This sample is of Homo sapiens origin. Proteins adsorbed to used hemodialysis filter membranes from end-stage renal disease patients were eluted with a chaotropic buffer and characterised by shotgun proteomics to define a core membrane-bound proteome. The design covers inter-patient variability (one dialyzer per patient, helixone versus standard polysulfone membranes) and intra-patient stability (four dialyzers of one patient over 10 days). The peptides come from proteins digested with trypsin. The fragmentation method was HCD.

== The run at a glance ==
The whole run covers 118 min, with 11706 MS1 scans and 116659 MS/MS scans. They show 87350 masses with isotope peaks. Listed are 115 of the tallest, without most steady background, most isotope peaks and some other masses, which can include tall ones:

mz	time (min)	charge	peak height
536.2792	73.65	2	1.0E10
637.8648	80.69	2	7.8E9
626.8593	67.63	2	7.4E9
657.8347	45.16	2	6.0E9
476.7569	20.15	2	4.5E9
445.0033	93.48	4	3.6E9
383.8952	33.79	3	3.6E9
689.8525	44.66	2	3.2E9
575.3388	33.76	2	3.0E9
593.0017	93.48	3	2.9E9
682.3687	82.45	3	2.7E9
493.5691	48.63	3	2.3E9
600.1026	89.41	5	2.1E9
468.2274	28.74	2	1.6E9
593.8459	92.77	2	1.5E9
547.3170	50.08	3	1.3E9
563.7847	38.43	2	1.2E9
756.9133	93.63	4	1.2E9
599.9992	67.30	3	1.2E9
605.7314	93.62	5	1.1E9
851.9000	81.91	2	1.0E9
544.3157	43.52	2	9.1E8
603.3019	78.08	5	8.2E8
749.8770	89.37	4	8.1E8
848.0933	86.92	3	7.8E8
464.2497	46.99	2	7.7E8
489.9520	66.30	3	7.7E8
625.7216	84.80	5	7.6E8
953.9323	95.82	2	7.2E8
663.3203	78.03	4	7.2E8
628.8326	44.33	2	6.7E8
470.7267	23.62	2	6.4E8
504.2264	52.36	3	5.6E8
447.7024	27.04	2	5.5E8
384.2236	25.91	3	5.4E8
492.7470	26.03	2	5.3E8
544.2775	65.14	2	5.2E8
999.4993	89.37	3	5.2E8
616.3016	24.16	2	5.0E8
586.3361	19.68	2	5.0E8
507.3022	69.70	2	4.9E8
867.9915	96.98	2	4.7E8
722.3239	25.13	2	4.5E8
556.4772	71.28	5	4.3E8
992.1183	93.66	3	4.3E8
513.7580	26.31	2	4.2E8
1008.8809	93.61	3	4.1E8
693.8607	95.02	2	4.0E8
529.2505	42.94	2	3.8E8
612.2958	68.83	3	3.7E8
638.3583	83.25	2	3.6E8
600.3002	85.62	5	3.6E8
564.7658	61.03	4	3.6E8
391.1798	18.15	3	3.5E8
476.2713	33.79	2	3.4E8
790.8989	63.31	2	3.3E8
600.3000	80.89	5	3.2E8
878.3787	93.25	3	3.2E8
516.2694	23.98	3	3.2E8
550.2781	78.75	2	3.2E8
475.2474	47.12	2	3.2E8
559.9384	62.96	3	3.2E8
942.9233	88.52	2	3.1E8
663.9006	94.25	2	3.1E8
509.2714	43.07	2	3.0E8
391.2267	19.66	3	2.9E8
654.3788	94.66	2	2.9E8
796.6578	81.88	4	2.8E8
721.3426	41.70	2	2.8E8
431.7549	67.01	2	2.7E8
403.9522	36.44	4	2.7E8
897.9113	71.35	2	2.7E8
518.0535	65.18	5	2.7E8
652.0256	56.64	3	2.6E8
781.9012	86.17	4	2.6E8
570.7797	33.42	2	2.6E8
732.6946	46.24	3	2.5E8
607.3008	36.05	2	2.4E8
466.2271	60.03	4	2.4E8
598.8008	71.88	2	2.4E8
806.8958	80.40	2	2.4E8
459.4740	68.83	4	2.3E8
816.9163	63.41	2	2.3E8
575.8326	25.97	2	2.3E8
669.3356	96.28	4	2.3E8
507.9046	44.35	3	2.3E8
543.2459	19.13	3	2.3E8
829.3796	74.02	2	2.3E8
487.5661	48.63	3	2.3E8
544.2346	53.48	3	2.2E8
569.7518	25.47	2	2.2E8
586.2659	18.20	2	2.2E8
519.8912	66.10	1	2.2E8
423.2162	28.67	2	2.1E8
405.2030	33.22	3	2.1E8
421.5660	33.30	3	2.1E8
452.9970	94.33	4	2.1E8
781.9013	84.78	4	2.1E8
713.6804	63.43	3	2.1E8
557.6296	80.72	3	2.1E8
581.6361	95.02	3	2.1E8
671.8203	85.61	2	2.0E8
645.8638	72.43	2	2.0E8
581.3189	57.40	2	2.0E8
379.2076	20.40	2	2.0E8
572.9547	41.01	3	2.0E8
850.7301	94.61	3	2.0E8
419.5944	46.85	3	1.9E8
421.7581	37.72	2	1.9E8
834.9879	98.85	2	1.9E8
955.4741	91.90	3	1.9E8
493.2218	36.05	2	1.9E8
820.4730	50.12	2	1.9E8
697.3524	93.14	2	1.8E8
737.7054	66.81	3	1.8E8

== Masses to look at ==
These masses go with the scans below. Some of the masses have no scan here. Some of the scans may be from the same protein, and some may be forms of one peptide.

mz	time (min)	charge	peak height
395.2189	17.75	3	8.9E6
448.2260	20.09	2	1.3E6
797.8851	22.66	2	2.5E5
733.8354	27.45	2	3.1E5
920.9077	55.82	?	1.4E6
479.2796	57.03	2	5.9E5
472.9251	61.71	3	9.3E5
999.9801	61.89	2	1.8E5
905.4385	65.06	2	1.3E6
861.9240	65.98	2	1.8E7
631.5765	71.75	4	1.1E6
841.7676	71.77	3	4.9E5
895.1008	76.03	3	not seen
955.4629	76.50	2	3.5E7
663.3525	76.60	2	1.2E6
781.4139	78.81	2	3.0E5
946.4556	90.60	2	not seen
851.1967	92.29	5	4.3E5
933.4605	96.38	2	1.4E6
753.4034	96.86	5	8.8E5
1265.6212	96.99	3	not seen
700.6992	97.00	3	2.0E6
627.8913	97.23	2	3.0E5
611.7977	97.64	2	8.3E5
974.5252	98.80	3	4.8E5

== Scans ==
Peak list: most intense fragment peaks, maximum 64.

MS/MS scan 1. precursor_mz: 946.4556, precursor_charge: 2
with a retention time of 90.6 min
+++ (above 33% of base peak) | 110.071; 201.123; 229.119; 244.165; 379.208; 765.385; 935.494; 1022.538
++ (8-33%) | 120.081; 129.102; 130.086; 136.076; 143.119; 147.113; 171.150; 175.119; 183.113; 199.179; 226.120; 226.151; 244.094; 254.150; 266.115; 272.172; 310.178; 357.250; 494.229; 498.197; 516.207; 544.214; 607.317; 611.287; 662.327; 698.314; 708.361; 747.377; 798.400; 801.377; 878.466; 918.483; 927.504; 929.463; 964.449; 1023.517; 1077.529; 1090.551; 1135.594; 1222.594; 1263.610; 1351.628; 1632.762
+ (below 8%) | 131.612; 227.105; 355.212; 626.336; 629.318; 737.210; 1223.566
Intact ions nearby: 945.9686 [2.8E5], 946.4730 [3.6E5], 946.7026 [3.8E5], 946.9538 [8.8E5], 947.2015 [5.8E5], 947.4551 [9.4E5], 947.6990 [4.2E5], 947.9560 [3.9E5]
What each peak is:
136.076 immonium Y
175.119 y1+
266.115 b3+
272.172 y2+
498.197 b5-H2O+
516.207 b5+
611.287 b6-H2O+
629.318 y5+
698.314 b7-H2O+
801.377 y7+
964.449 y8+
1077.529 y9+
1263.610 b12+
Matches: {"[Glu->pyro-Glu]-EGPYSISVLYGDEEVPR": "75%"}
From: Filamin-A (FLNA, P21333), if the peptide is right

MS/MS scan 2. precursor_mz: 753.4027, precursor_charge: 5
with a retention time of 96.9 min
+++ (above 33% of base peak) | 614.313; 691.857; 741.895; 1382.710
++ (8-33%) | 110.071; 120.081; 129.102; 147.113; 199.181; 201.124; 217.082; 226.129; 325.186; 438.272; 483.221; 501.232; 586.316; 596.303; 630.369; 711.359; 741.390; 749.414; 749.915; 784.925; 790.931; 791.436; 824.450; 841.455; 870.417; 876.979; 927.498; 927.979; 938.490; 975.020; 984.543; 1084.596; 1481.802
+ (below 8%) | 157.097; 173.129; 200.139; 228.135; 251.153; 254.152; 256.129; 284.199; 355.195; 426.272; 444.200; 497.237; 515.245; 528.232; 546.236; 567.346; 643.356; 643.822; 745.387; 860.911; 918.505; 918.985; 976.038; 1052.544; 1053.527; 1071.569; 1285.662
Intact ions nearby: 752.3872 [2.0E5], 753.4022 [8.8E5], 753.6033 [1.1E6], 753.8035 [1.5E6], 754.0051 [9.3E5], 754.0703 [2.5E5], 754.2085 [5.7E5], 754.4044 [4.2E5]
What each peak is:
129.102 a2+
147.113 y1+
157.097 b2+
173.129 internal-IS-CO
200.139 internal-IN-CO
201.124 internal-IS
217.082 internal-SE
228.135 internal-IN
325.186 internal-PIN
438.272 internal-IPIN
483.221 b6-H2O+
501.232 b6+
596.303 b7-H2O+
614.313 b7+
630.369 y5+
691.857 y12++
711.359 b8+
741.390 y13++
741.895 y13++ M+1
790.931 y14++
791.436 y14++ M+1
824.450 b9+
841.455 y15++
876.979 y16++
918.505 y17-H2O++
918.985 y17-NH3++
927.498 y17++
938.490 b10+
975.020 y18-H2O++
1285.662 y11+
1382.710 y12+
1481.802 y13+
Matches: {"VGSAADIPINISETDLSLLTATVVPPSGREEPC[Carbamidomethyl]LLK": "90%"}
From: Filamin-A (FLNA, P21333)

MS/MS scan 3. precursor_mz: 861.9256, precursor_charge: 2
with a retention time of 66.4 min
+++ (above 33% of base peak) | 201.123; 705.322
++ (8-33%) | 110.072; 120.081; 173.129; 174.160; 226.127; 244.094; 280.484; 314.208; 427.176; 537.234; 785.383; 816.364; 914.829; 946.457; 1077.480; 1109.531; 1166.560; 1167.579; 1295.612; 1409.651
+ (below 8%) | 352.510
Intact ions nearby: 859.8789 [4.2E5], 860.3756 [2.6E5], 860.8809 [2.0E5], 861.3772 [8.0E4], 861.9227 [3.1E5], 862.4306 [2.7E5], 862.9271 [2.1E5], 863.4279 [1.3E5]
What each peak is:
173.129 a2+
201.123 b2+
244.094 internal-NE
314.208 b3+
537.234 y5+
705.322 y7+
816.364 y8-NH3+
946.457 y9+
1109.531 y10+
1166.560 y11+
1295.612 y12+
1409.651 y13+
Matches: {"SLLNEGYLQPAGDMSK": "99%"}
From: Pleckstrin (PLEK, P08567)

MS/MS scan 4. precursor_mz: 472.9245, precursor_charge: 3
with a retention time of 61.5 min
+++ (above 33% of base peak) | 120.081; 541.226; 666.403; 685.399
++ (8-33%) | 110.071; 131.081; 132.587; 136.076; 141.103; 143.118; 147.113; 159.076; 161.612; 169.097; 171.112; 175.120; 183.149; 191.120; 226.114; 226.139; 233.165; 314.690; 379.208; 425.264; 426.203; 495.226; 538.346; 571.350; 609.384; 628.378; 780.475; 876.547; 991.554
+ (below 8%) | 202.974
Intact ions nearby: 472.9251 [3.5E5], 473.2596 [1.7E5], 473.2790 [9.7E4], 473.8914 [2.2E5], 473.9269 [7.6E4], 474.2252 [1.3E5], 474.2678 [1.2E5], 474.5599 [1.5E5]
What each peak is:
110.071 immonium H
141.103 a2+
143.118 internal-LG-CO
169.097 b2+
171.112 internal-LG
175.120 y1+
379.208 internal-GAIH
425.264 y3+
426.203 b5+
538.346 y4+
541.226 b6+
609.384 y5+
666.403 y6+
876.547 y8+
991.554 y9+
Matches: {"PAGAEDPLGAIHLR": "99%"}
From: Pleckstrin (PLEK, P08567)

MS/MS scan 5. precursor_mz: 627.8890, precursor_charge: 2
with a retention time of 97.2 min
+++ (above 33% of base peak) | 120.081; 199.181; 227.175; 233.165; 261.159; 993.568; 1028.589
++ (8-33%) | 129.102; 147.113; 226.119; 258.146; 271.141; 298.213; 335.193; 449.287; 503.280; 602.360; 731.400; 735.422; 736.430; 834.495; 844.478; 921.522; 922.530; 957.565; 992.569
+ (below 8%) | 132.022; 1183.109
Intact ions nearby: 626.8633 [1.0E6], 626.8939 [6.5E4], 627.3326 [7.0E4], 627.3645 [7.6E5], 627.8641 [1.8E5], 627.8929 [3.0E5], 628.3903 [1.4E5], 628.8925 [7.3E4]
What each peak is:
129.102 y1-H2O+
147.113 y1+
199.181 a2+
227.175 b2+
258.146 y2-NH3+
298.213 b3+
503.280 y4+
602.360 y5+
731.400 y6+
844.478 y7+
957.565 y8+
1028.589 y9+
Matches: {"LIALLEVLS[Formyl]QK": "85%"}
From: Filamin-A (FLNA, P21333) (or a close relative)

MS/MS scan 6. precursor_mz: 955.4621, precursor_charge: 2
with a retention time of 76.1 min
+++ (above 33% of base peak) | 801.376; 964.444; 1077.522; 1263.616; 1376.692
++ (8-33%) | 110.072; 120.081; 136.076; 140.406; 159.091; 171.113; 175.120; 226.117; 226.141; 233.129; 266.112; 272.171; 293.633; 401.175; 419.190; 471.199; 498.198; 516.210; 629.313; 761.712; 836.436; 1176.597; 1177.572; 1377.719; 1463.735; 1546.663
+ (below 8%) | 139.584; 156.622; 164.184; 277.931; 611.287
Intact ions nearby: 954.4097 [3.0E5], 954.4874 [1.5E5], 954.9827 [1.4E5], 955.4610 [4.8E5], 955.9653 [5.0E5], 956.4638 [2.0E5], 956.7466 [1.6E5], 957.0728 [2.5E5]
What each peak is:
136.076 immonium Y
175.120 y1+
266.112 b3-H2O+
272.171 y2+
516.210 b5-H2O+
629.313 y5+
801.376 y7+
964.444 y8+
1077.522 y9+
1176.597 y10+
1263.616 y11+
1376.692 y12+
1463.735 y13+
Matches: {"EGPYSISVLYGDEEVPR": "99%"}
From: Filamin-A (FLNA, P21333)

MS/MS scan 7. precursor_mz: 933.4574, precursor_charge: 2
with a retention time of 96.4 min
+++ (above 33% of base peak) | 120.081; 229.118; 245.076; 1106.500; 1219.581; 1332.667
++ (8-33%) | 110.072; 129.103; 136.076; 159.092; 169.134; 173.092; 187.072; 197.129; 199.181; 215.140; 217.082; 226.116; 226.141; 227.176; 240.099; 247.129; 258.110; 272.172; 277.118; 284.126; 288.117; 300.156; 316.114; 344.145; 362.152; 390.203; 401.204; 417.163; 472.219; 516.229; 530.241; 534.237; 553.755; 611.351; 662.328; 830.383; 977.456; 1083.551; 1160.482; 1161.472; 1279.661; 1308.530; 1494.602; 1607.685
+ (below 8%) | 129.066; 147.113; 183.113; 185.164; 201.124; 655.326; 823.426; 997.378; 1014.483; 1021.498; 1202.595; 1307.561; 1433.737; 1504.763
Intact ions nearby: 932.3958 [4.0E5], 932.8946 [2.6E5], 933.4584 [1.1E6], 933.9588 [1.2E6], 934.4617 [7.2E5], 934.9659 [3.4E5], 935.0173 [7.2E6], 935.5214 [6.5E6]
What each peak is:
120.081 immonium F
173.092 internal-TA
187.072 internal-AD
197.129 internal-IT-H2O
199.181 internal-II-CO
215.140 internal-IT
217.082 internal-SE
227.176 internal-II
229.118 y2-H2O+
245.076 internal-DE
247.129 y2+
277.118 internal-FE
288.117 internal-TAD
316.114 internal-ADE
344.145 y3-H2O+
362.152 y3+
390.203 internal-LFE
401.204 internal-ITAD
417.163 internal-TADE
516.229 y5-H2O+
534.237 y5+
553.755 b9++
830.383 b7+
977.456 b8+
1106.500 b9+
1219.581 b10+
1332.667 b11+
1433.737 b12+
1504.763 b13+
Matches: {"KSEEENLFEIITADEV": "99%"}
From: Pleckstrin (PLEK, P08567)

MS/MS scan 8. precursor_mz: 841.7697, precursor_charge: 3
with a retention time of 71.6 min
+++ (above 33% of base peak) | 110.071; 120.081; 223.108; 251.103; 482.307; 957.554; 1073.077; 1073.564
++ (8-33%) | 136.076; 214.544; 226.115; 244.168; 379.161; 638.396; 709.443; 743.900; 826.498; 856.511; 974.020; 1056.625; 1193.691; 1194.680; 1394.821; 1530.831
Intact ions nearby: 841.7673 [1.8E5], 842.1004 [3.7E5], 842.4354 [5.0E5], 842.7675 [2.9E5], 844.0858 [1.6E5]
What each peak is:
110.071 immonium H
120.081 immonium F
136.076 immonium Y
223.108 a2+
251.103 b2+
379.161 b3+
482.307 y4+
638.396 y6+
709.443 y7+
856.511 y8+
957.554 y9+
974.020 y18++
1056.625 y10+
1073.077 y20++
1193.691 y11+
1530.831 y14+
Matches: {"SYQPTMEGVHTVHVTFAGVPIPR": "99%"}
From: Filamin-A (FLNA, P21333)

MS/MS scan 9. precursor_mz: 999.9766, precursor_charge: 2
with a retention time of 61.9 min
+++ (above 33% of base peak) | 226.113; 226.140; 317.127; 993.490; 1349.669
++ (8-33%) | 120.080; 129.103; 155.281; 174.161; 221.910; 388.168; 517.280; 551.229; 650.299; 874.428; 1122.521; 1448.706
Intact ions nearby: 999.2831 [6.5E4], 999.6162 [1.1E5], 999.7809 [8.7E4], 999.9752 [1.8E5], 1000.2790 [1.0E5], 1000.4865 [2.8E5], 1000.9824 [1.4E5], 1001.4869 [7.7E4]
What each peak is:
129.103 y1-H2O+
317.127 b3+
388.168 b4+
551.229 b5+
650.299 b6+
993.490 y9+
1122.521 y10+
1349.669 y12+
1448.706 y13+
Matches: {"C[Carbamidomethyl]GVAYVVQEPGDYEVSVK": "90%"}
From: Filamin-A (FLNA, P21333)

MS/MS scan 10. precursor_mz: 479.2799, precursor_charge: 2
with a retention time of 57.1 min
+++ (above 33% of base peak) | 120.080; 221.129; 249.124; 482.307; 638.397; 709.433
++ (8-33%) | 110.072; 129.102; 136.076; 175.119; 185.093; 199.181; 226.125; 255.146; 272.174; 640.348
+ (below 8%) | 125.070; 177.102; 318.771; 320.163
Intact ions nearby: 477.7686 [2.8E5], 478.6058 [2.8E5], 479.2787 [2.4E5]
Against scan 8, this peptide measures about 1565.74 Da lighter. Shared peaks include scan 8's y4+, y6+ and y7+.
What each peak is:
120.080 immonium F
175.119 y1+
221.129 a2+
249.124 b2+
255.146 y2-NH3+
272.174 y2+
320.163 b3+
482.307 y4+
638.397 y6+
709.433 y7+
Matches: {"TFAGVPIPR": "99%"}
From: Filamin-A (FLNA, P21333)

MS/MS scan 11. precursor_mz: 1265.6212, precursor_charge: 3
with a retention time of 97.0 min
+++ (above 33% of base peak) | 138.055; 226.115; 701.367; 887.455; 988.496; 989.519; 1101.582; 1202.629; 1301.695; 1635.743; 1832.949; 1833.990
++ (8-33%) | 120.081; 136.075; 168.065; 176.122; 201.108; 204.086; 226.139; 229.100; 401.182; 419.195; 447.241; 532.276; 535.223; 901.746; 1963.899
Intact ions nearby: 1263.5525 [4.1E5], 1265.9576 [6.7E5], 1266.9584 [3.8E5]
What each peak is:
120.081 immonium F
136.075 immonium Y
201.108 internal-PM-CO
229.100 internal-PM
419.195 internal-PGTY
532.276 internal-PGTYI
701.367 y7+
887.455 y8+
988.496 y9+
1101.582 y10+
1202.629 y11+
1301.695 y12+
1635.743 b14+
1832.949 y17+
Matches: {"QKDLGDGVYGFEYYPMVPGTYIVTITWGGQNIGR": "60%"}
From: Filamin-A (FLNA, P21333), if the peptide is right

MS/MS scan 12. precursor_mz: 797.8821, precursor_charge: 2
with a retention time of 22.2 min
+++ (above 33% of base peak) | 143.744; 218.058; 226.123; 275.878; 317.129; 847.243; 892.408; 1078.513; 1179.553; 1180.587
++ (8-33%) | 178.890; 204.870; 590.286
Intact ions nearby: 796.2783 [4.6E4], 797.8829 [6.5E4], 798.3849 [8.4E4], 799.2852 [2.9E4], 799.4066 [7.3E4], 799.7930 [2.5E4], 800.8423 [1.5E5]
What each peak is:
218.058 b2+
317.129 b3+
590.286 y11++
892.408 y8+
1078.513 y10+
1179.553 y11+
Matches: {"GC[Carbamidomethyl]VVTSVESNSN[Deamidated]GRK": "65%", "GC[Carbamidomethyl]VVTSVESN[Deamidated]SNGRK": "20%"}
From: Pleckstrin (PLEK, P08567)

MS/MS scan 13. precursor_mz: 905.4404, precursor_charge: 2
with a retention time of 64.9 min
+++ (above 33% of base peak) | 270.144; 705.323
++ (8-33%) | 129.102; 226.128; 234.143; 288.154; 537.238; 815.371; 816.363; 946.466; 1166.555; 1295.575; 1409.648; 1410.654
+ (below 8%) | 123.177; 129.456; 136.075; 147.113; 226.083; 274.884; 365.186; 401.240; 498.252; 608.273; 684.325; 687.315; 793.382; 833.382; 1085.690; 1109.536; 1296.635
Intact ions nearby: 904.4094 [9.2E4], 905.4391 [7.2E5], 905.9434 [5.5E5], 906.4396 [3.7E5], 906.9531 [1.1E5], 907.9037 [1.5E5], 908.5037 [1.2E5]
Relative to scan 3, the neutral mass is about 87.03 Da heavier. Shared peaks include that scan's y5+, y7+, y9+, y10+, y11+ and y13+. Shifted by that mass: scan 3's b2+ to 288.154 (b3+ here), b3+ to 401.240 (b4+ here).
What each peak is:
129.102 y1-H2O+
136.075 immonium Y
147.113 y1+
234.143 y2+
270.144 b3-H2O+
288.154 b3+
365.186 y3+
401.240 b4+
498.252 b5-NH3+
537.238 y5+
608.273 y6+
684.325 b7-NH3+
687.315 y7-H2O+
705.323 y7+
815.371 y8-H2O+
816.363 y8-NH3+
833.382 y8+
946.466 y9+
1109.536 y10+
1166.555 y11+
1295.575 y12+
1409.648 y13+
1410.654 y13+ M+1
Matches: {"SSLLNEGYLQPAGDMSK": "99%"}
From: Pleckstrin (PLEK, P08567)

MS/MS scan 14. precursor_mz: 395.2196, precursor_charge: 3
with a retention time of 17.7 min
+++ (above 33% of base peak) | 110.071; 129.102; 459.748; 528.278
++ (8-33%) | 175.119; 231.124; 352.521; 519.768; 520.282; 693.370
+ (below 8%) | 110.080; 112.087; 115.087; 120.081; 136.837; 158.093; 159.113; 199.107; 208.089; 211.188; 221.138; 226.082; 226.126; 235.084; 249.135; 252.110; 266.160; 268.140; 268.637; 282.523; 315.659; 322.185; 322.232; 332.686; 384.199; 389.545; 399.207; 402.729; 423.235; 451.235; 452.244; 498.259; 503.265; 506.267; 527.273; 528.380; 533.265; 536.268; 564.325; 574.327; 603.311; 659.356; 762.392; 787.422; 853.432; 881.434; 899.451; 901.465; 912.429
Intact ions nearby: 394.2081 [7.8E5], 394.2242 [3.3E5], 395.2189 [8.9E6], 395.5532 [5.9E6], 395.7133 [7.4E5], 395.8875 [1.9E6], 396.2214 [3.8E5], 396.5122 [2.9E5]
What each peak is:
110.071 immonium H
112.087 immonium R-NH3
120.081 immonium F
158.093 y1-NH3+
175.119 y1+
199.107 internal-PT
249.135 b2-NH3+
252.110 internal-HN
266.160 b2+
322.185 y2+
332.686 b5++
352.521 y8+++
389.545 prec-NH3+++
399.207 internal-NQR
402.729 y6++
423.235 y3+
451.235 y7-NH3++
459.748 y7++
503.265 y4-NH3+
519.768 y8-NH3++
520.282 y4+
528.278 y8++
536.268 internal-HNQR
659.356 y5-NH3+
787.422 y6-NH3+
901.465 y7-NH3+
Matches: {"KHNQRPTFR": "99%"}
From: Filamin-A (FLNA, P21333)

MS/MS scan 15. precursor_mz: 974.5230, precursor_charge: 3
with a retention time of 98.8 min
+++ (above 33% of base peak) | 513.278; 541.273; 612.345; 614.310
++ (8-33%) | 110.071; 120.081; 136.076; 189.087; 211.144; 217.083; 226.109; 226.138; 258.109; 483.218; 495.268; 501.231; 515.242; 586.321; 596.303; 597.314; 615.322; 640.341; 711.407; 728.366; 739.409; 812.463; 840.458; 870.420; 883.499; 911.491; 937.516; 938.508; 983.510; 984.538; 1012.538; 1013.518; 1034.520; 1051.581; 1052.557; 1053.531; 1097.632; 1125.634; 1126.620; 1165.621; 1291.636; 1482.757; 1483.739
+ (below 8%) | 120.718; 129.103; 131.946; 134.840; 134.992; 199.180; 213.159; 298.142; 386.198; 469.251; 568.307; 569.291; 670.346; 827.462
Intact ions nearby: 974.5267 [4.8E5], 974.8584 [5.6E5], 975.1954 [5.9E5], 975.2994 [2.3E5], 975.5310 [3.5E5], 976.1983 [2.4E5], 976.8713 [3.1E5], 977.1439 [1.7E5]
What each peak is:
129.103 a2+
189.087 internal-SE-CO
211.144 internal-IP
217.083 internal-SE
258.109 internal-AAD
386.198 b5+
483.218 b6-H2O+
495.268 y5-H2O+
501.231 b6+
513.278 y5+
586.321 a7+
596.303 b7-H2O+
612.345 y6+
614.310 b7+
711.407 y7+
812.463 y8+
883.499 y9+
938.508 b10+
983.510 y19-H2O++
1012.538 y10+
1051.581 b11+
1125.634 y11+
1483.739 b15+
Matches: {"VGSAADIPINISETDLSLLT[Formyl]ATVVPPSGR": "10%", "VGSAADIPINISETDLS[Formyl]LLTATVVPPSGR": "10%", "VGSAADIPINISETDLSLLTAT[Formyl]VVPPSGR": "10%"}
From: Filamin-A (FLNA, P21333), if the peptide is right

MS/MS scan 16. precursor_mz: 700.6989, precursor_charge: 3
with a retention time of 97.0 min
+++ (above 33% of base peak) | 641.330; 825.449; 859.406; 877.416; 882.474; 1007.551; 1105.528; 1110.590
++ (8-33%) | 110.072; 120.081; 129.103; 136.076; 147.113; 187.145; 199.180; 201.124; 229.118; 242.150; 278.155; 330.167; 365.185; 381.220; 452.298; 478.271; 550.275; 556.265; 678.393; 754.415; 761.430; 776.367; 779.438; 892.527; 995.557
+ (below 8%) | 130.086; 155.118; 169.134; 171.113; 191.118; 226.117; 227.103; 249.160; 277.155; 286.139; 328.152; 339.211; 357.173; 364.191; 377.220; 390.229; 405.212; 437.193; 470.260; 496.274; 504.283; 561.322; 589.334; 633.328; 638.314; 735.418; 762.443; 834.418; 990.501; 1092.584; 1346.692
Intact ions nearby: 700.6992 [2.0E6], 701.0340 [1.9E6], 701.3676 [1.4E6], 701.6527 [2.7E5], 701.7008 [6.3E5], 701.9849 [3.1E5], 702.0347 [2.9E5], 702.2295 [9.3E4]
What each peak is:
129.103 y1-H2O+
130.086 y1-NH3+
136.076 immonium Y
147.113 y1+
171.113 internal-LG
201.124 internal-LS
227.103 internal-PE
229.118 internal-ID
242.150 internal-LGA
249.160 internal-LY-CO
277.155 internal-LY
278.155 y2+
286.139 internal-DLG
328.152 internal-PET
330.167 internal-TID
339.211 b3-H3PO4+
365.185 y3+
390.229 b7-H3PO4++
405.212 internal-GALY
437.193 b3+
452.298 b4-H3PO4+
478.271 y4+
504.283 b9-H3PO4++
550.275 b4+
556.265 internal-PETID
589.334 b11-H3PO4++
638.314 b11++
641.330 y5+
678.393 b6-H3PO4+
754.415 y6+
776.367 b6+
779.438 b7-H3PO4+
825.449 y7+
859.406 b7-H2O+
877.416 b7+
882.474 y8+
892.527 b8-H3PO4+
990.501 b8+
995.557 y9+
1007.551 b9-H3PO4+
1092.584 y10-H2O+
1105.528 b9+
1110.590 y10+
Matches: {"S[Phospho]IRLPETIDLGALYLSMK": "90%"}
From: Pleckstrin (PLEK, P08567)

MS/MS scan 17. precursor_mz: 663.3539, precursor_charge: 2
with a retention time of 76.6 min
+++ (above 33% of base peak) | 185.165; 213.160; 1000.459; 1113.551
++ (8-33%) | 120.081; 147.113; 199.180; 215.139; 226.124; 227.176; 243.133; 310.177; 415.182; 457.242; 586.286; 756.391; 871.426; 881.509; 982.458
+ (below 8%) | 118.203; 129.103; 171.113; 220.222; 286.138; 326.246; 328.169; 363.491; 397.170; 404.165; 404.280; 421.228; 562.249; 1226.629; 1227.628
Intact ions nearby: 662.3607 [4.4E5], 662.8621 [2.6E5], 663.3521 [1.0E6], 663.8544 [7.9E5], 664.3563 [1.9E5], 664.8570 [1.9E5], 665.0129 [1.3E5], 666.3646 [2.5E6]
What each peak is:
120.081 immonium F
129.103 y1-H2O+
147.113 y1+
171.113 internal-GI
185.165 a2+
199.180 internal-LL-CO
213.160 b2+
215.139 internal-LE-CO
227.176 internal-LL
243.133 internal-LE
286.138 internal-DGI
310.177 y2+
326.246 b3+
415.182 internal-LEDG
457.242 y3+
586.286 y4+
756.391 y6+
871.426 y7+
982.458 y8-H2O+
1000.459 y8+
1113.551 y9+
1226.629 y10+
1227.628 y10+ M+1
Matches: {"VLLEDGIEFYK": "99%"}
From: Pleckstrin (PLEK, P08567)

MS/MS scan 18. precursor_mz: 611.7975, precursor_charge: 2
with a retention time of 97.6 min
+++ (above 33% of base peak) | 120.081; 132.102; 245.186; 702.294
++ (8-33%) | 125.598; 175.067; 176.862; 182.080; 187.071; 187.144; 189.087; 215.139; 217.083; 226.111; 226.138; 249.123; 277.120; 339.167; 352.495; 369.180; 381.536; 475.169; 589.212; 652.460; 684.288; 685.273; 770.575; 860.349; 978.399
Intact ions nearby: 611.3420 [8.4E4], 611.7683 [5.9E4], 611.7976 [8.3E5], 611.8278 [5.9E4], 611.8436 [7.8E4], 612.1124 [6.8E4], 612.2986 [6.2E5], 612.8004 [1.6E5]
What each peak is:
120.081 immonium F
132.102 y1+
189.087 a2+
217.083 b2+
245.186 y2+
249.123 internal-FE-CO
277.120 internal-FE
475.169 b4+
589.212 b5+
684.288 b6-H2O+
685.273 b6-NH3+
702.294 b6+
978.399 b8+
Matches: {"SEEENLFEII": "99%"}
From: Pleckstrin (PLEK, P08567)

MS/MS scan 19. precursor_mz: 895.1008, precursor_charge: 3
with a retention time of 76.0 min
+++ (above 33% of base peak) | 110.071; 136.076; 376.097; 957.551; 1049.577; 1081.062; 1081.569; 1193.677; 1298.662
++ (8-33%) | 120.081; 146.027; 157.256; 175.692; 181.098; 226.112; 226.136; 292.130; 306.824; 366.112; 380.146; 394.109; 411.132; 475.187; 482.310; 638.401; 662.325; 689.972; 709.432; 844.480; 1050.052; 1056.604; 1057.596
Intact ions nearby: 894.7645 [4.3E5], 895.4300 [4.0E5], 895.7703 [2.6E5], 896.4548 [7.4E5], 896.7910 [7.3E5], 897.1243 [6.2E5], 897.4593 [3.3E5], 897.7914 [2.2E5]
Against scan 8, the neutral mass is about 159.99 Da heavier. Shared peaks include that scan's y4+, y6+, y7+, y9+, y10+ and y11+.
What each peak is:
110.071 immonium H
120.081 immonium F
136.076 immonium Y
292.130 internal-YQ
411.132 b3+
482.310 y4+
638.401 y6+
709.432 y7+
957.551 y9+
1056.604 y10+
1193.677 y11+
Matches: {"C[Carbamidomethyl]SYQPTMEGVHTVHVTFAGVPIPR": "90%"}
From: Filamin-A (FLNA, P21333)

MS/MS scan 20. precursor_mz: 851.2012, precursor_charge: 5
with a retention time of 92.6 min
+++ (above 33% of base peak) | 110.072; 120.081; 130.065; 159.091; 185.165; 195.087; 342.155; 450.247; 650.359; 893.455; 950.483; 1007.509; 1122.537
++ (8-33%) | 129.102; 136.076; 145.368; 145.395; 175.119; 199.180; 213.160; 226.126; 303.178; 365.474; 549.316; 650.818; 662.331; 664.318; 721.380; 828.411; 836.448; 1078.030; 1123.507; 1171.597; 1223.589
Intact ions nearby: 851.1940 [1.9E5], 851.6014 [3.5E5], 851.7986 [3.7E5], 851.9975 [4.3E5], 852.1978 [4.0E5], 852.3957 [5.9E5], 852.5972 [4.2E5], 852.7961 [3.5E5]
What each peak is:
110.072 immonium H
120.081 immonium F
136.076 immonium Y
159.091 immonium W
175.119 y1+
185.165 internal-VL-CO
213.160 internal-VL
303.178 y2+
450.247 y3+
549.316 y4+
650.359 y5+
836.448 y6+
893.455 y7+
950.483 y8+
1007.509 y9+
1122.537 y10+
1223.589 y11+
Matches: {"GYFLSGWHTIYLPDC[Carbamidomethyl]RPLTVLC[Carbamidomethyl]DM[Oxidation]DTDGGGWTVFQR selected as M+2": "55%", "GYFLSGW[Oxidation]HTIYLPDC[Carbamidomethyl]RPLTVLC[Carbamidomethyl]DMDTDGGGWTVFQR selected as M+2": "15%", "GYFLSGWHTIYLP[Oxidation]DC[Carbamidomethyl]RPLTVLC[Carbamidomethyl]DMDTDGGGWTVFQR selected as M+2": "5%", "GYFLSGWHTIYLPDC[Carbamidomethyl]RP[Oxidation]LTVLC[Carbamidomethyl]DMDTDGGGWTVFQR selected as M+2": "5%"}
From: Ficolin-1 (FCN1, O00602)

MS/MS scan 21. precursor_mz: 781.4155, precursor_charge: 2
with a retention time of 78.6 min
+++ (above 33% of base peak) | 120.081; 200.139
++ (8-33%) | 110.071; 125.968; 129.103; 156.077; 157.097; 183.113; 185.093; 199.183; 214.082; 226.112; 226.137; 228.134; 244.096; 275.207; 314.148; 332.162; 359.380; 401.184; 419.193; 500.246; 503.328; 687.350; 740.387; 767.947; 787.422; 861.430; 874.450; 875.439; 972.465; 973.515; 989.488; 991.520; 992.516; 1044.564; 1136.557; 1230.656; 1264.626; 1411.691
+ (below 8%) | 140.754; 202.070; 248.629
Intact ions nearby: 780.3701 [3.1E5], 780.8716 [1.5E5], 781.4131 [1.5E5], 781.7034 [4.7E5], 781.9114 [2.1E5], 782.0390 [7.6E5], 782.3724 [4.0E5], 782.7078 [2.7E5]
What each peak is:
120.081 immonium F
129.103 y1-H2O+
157.097 a2+
185.093 b2+
314.148 b3-H2O+
332.162 b3+
401.184 b4-H2O+
419.193 b4+
500.246 b5-H2O+
787.422 y7+
874.450 y8+
973.515 y9+
1044.564 y10+
1230.656 y12+
Matches: {"SPFSVAVSPSLDLS[Formyl]K": "45%", "SPFSVAVSPS[Formyl]LDLSK": "40%"}
From: Filamin-A (FLNA, P21333)

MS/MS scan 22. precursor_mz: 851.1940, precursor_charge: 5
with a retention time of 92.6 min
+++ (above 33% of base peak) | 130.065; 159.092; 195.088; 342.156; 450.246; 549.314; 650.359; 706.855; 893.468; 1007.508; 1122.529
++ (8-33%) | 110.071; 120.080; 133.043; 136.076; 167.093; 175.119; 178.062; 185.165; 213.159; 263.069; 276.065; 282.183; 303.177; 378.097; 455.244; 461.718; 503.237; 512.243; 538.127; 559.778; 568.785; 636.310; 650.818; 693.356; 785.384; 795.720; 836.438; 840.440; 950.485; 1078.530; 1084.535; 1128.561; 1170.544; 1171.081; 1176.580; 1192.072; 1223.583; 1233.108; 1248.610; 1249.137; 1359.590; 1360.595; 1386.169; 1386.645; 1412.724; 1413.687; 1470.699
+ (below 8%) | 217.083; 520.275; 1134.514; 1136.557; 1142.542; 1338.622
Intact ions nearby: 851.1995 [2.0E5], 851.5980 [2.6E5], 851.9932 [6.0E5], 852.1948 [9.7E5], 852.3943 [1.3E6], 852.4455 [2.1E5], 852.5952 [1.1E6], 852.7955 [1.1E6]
What each peak is:
110.071 immonium H
120.080 immonium F
133.043 immonium C(cam)
136.076 immonium Y
159.092 immonium W
175.119 y1+
185.165 internal-VL-CO
213.159 internal-VL
217.083 internal-DT
263.069 internal-DM[Oxidation]
276.065 internal-DC[Carbamidomethyl]
303.177 y2+
378.097 internal-DM[Oxidation]D
450.246 y3+
538.127 internal-C[Carbamidomethyl]DM[Oxidation]D
549.314 y4+
650.359 y5+
836.438 y6+
893.468 y7+
950.485 y8+
1007.508 y9+
1122.529 y10+
1223.583 y11+
1338.622 y12+
Matches: {"GYFLSGWHTIYLPDC[Carbamidomethyl]RPLTVLC[Carbamidomethyl]DM[Oxidation]DTDGGGWTVFQR selected as M+2": "50%", "GYFLSGW[Oxidation]HTIYLPDC[Carbamidomethyl]RPLTVLC[Carbamidomethyl]DMDTDGGGWTVFQR selected as M+2": "20%", "GYFLSGWHTIYLP[Oxidation]DC[Carbamidomethyl]RPLTVLC[Carbamidomethyl]DMDTDGGGWTVFQR selected as M+2": "5%", "GYFLSGWHTIYLPDC[Carbamidomethyl]RP[Oxidation]LTVLC[Carbamidomethyl]DMDTDGGGWTVFQR selected as M+2": "5%"}
From: Ficolin-1 (FCN1, O00602)

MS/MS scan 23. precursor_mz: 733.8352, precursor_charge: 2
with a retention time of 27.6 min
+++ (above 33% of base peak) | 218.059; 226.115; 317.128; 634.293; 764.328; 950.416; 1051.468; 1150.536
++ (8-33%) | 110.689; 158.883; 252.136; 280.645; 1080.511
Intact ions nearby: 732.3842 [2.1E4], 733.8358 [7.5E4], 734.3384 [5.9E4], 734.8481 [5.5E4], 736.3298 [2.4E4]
What each peak is:
218.059 b2+
317.128 b3+
764.328 y7+
950.416 y9+
1051.468 y10+
1150.536 y11+
Matches: {"GC[Carbamidomethyl]VVTSVESNSN[Deamidated]GR": "35%", "GC[Carbamidomethyl]VVTSVESN[Deamidated]SNGR": "15%"}
From: Pleckstrin (PLEK, P08567), if the peptide is right

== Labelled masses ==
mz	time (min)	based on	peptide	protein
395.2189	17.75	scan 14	KHNQRPTFR	FLNA
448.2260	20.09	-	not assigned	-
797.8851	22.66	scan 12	GC[Carbamidomethyl]VVTSVESNSN[Deamidated]GRK (site uncertain)	PLEK
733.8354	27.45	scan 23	GC[Carbamidomethyl]VVTSVESNSN[Deamidated]GR (only a guess)	PLEK, if the peptide is right
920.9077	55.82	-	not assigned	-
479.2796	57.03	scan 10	TFAGVPIPR	FLNA
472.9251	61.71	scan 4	PAGAEDPLGAIHLR	PLEK
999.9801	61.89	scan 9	C[Carbamidomethyl]GVAYVVQEPGDYEVSVK	FLNA
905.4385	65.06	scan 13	SSLLNEGYLQPAGDMSK	PLEK
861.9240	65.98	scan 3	SLLNEGYLQPAGDMSK	PLEK
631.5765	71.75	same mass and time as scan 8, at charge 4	SYQPTMEGVHTVHVTFAGVPIPR	FLNA
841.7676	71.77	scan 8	SYQPTMEGVHTVHVTFAGVPIPR	FLNA
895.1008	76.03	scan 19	C[Carbamidomethyl]SYQPTMEGVHTVHVTFAGVPIPR	FLNA
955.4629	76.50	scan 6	EGPYSISVLYGDEEVPR	FLNA
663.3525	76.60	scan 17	VLLEDGIEFYK	PLEK
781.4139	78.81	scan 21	SPFSVAVSPSLDLS[Formyl]K (site uncertain)	FLNA
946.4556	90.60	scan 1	[Glu->pyro-Glu]-EGPYSISVLYGDEEVPR (uncertain)	FLNA, if the peptide is right
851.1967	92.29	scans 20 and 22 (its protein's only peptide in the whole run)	GYFLSGWHTIYLPDC[Carbamidomethyl]RPLTVLC[Carbamidomethyl]DM[Oxidation]DTDGGGWTVFQR selected as M+2 (site uncertain)	FCN1 (rests on one peptide)
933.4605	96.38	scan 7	KSEEENLFEIITADEV	PLEK
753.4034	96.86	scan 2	VGSAADIPINISETDLSLLTATVVPPSGREEPC[Carbamidomethyl]LLK	FLNA
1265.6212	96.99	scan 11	QKDLGDGVYGFEYYPMVPGTYIVTITWGGQNIGR (uncertain)	FLNA, if the peptide is right
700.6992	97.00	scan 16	S[Phospho]IRLPETIDLGALYLSMK	PLEK
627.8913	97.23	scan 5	LIALLEVLS[Formyl]QK	FLNA (or a close relative)
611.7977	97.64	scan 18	SEEENLFEII	PLEK
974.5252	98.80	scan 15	VGSAADIPINISETDLSLLT[Formyl]ATVVPPSGR (only a guess)	FLNA, if the peptide is right

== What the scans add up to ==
- Scans 2, 5, 6, 8, 9, 10, 14, 19 and 21: 9 peptides of Filamin-A (FLNA, P21333). These scans cover residues 77-87, 92-100, 444-467, 959-973, 1516-1532, 1965-2000 and 2293-2310 of its 2647 residues. 1 of the peptides could also come from a close relative. Scans 1, 11 and 15 may belong here too.
- Scans 3, 4, 7, 12, 13, 16, 17 and 18: 8 peptides of Pleckstrin (PLEK, P08567). These scans cover residues 27-37, 117-134, 182-198 and 280-323 of its 350 residues. Scan 23 may belong here too.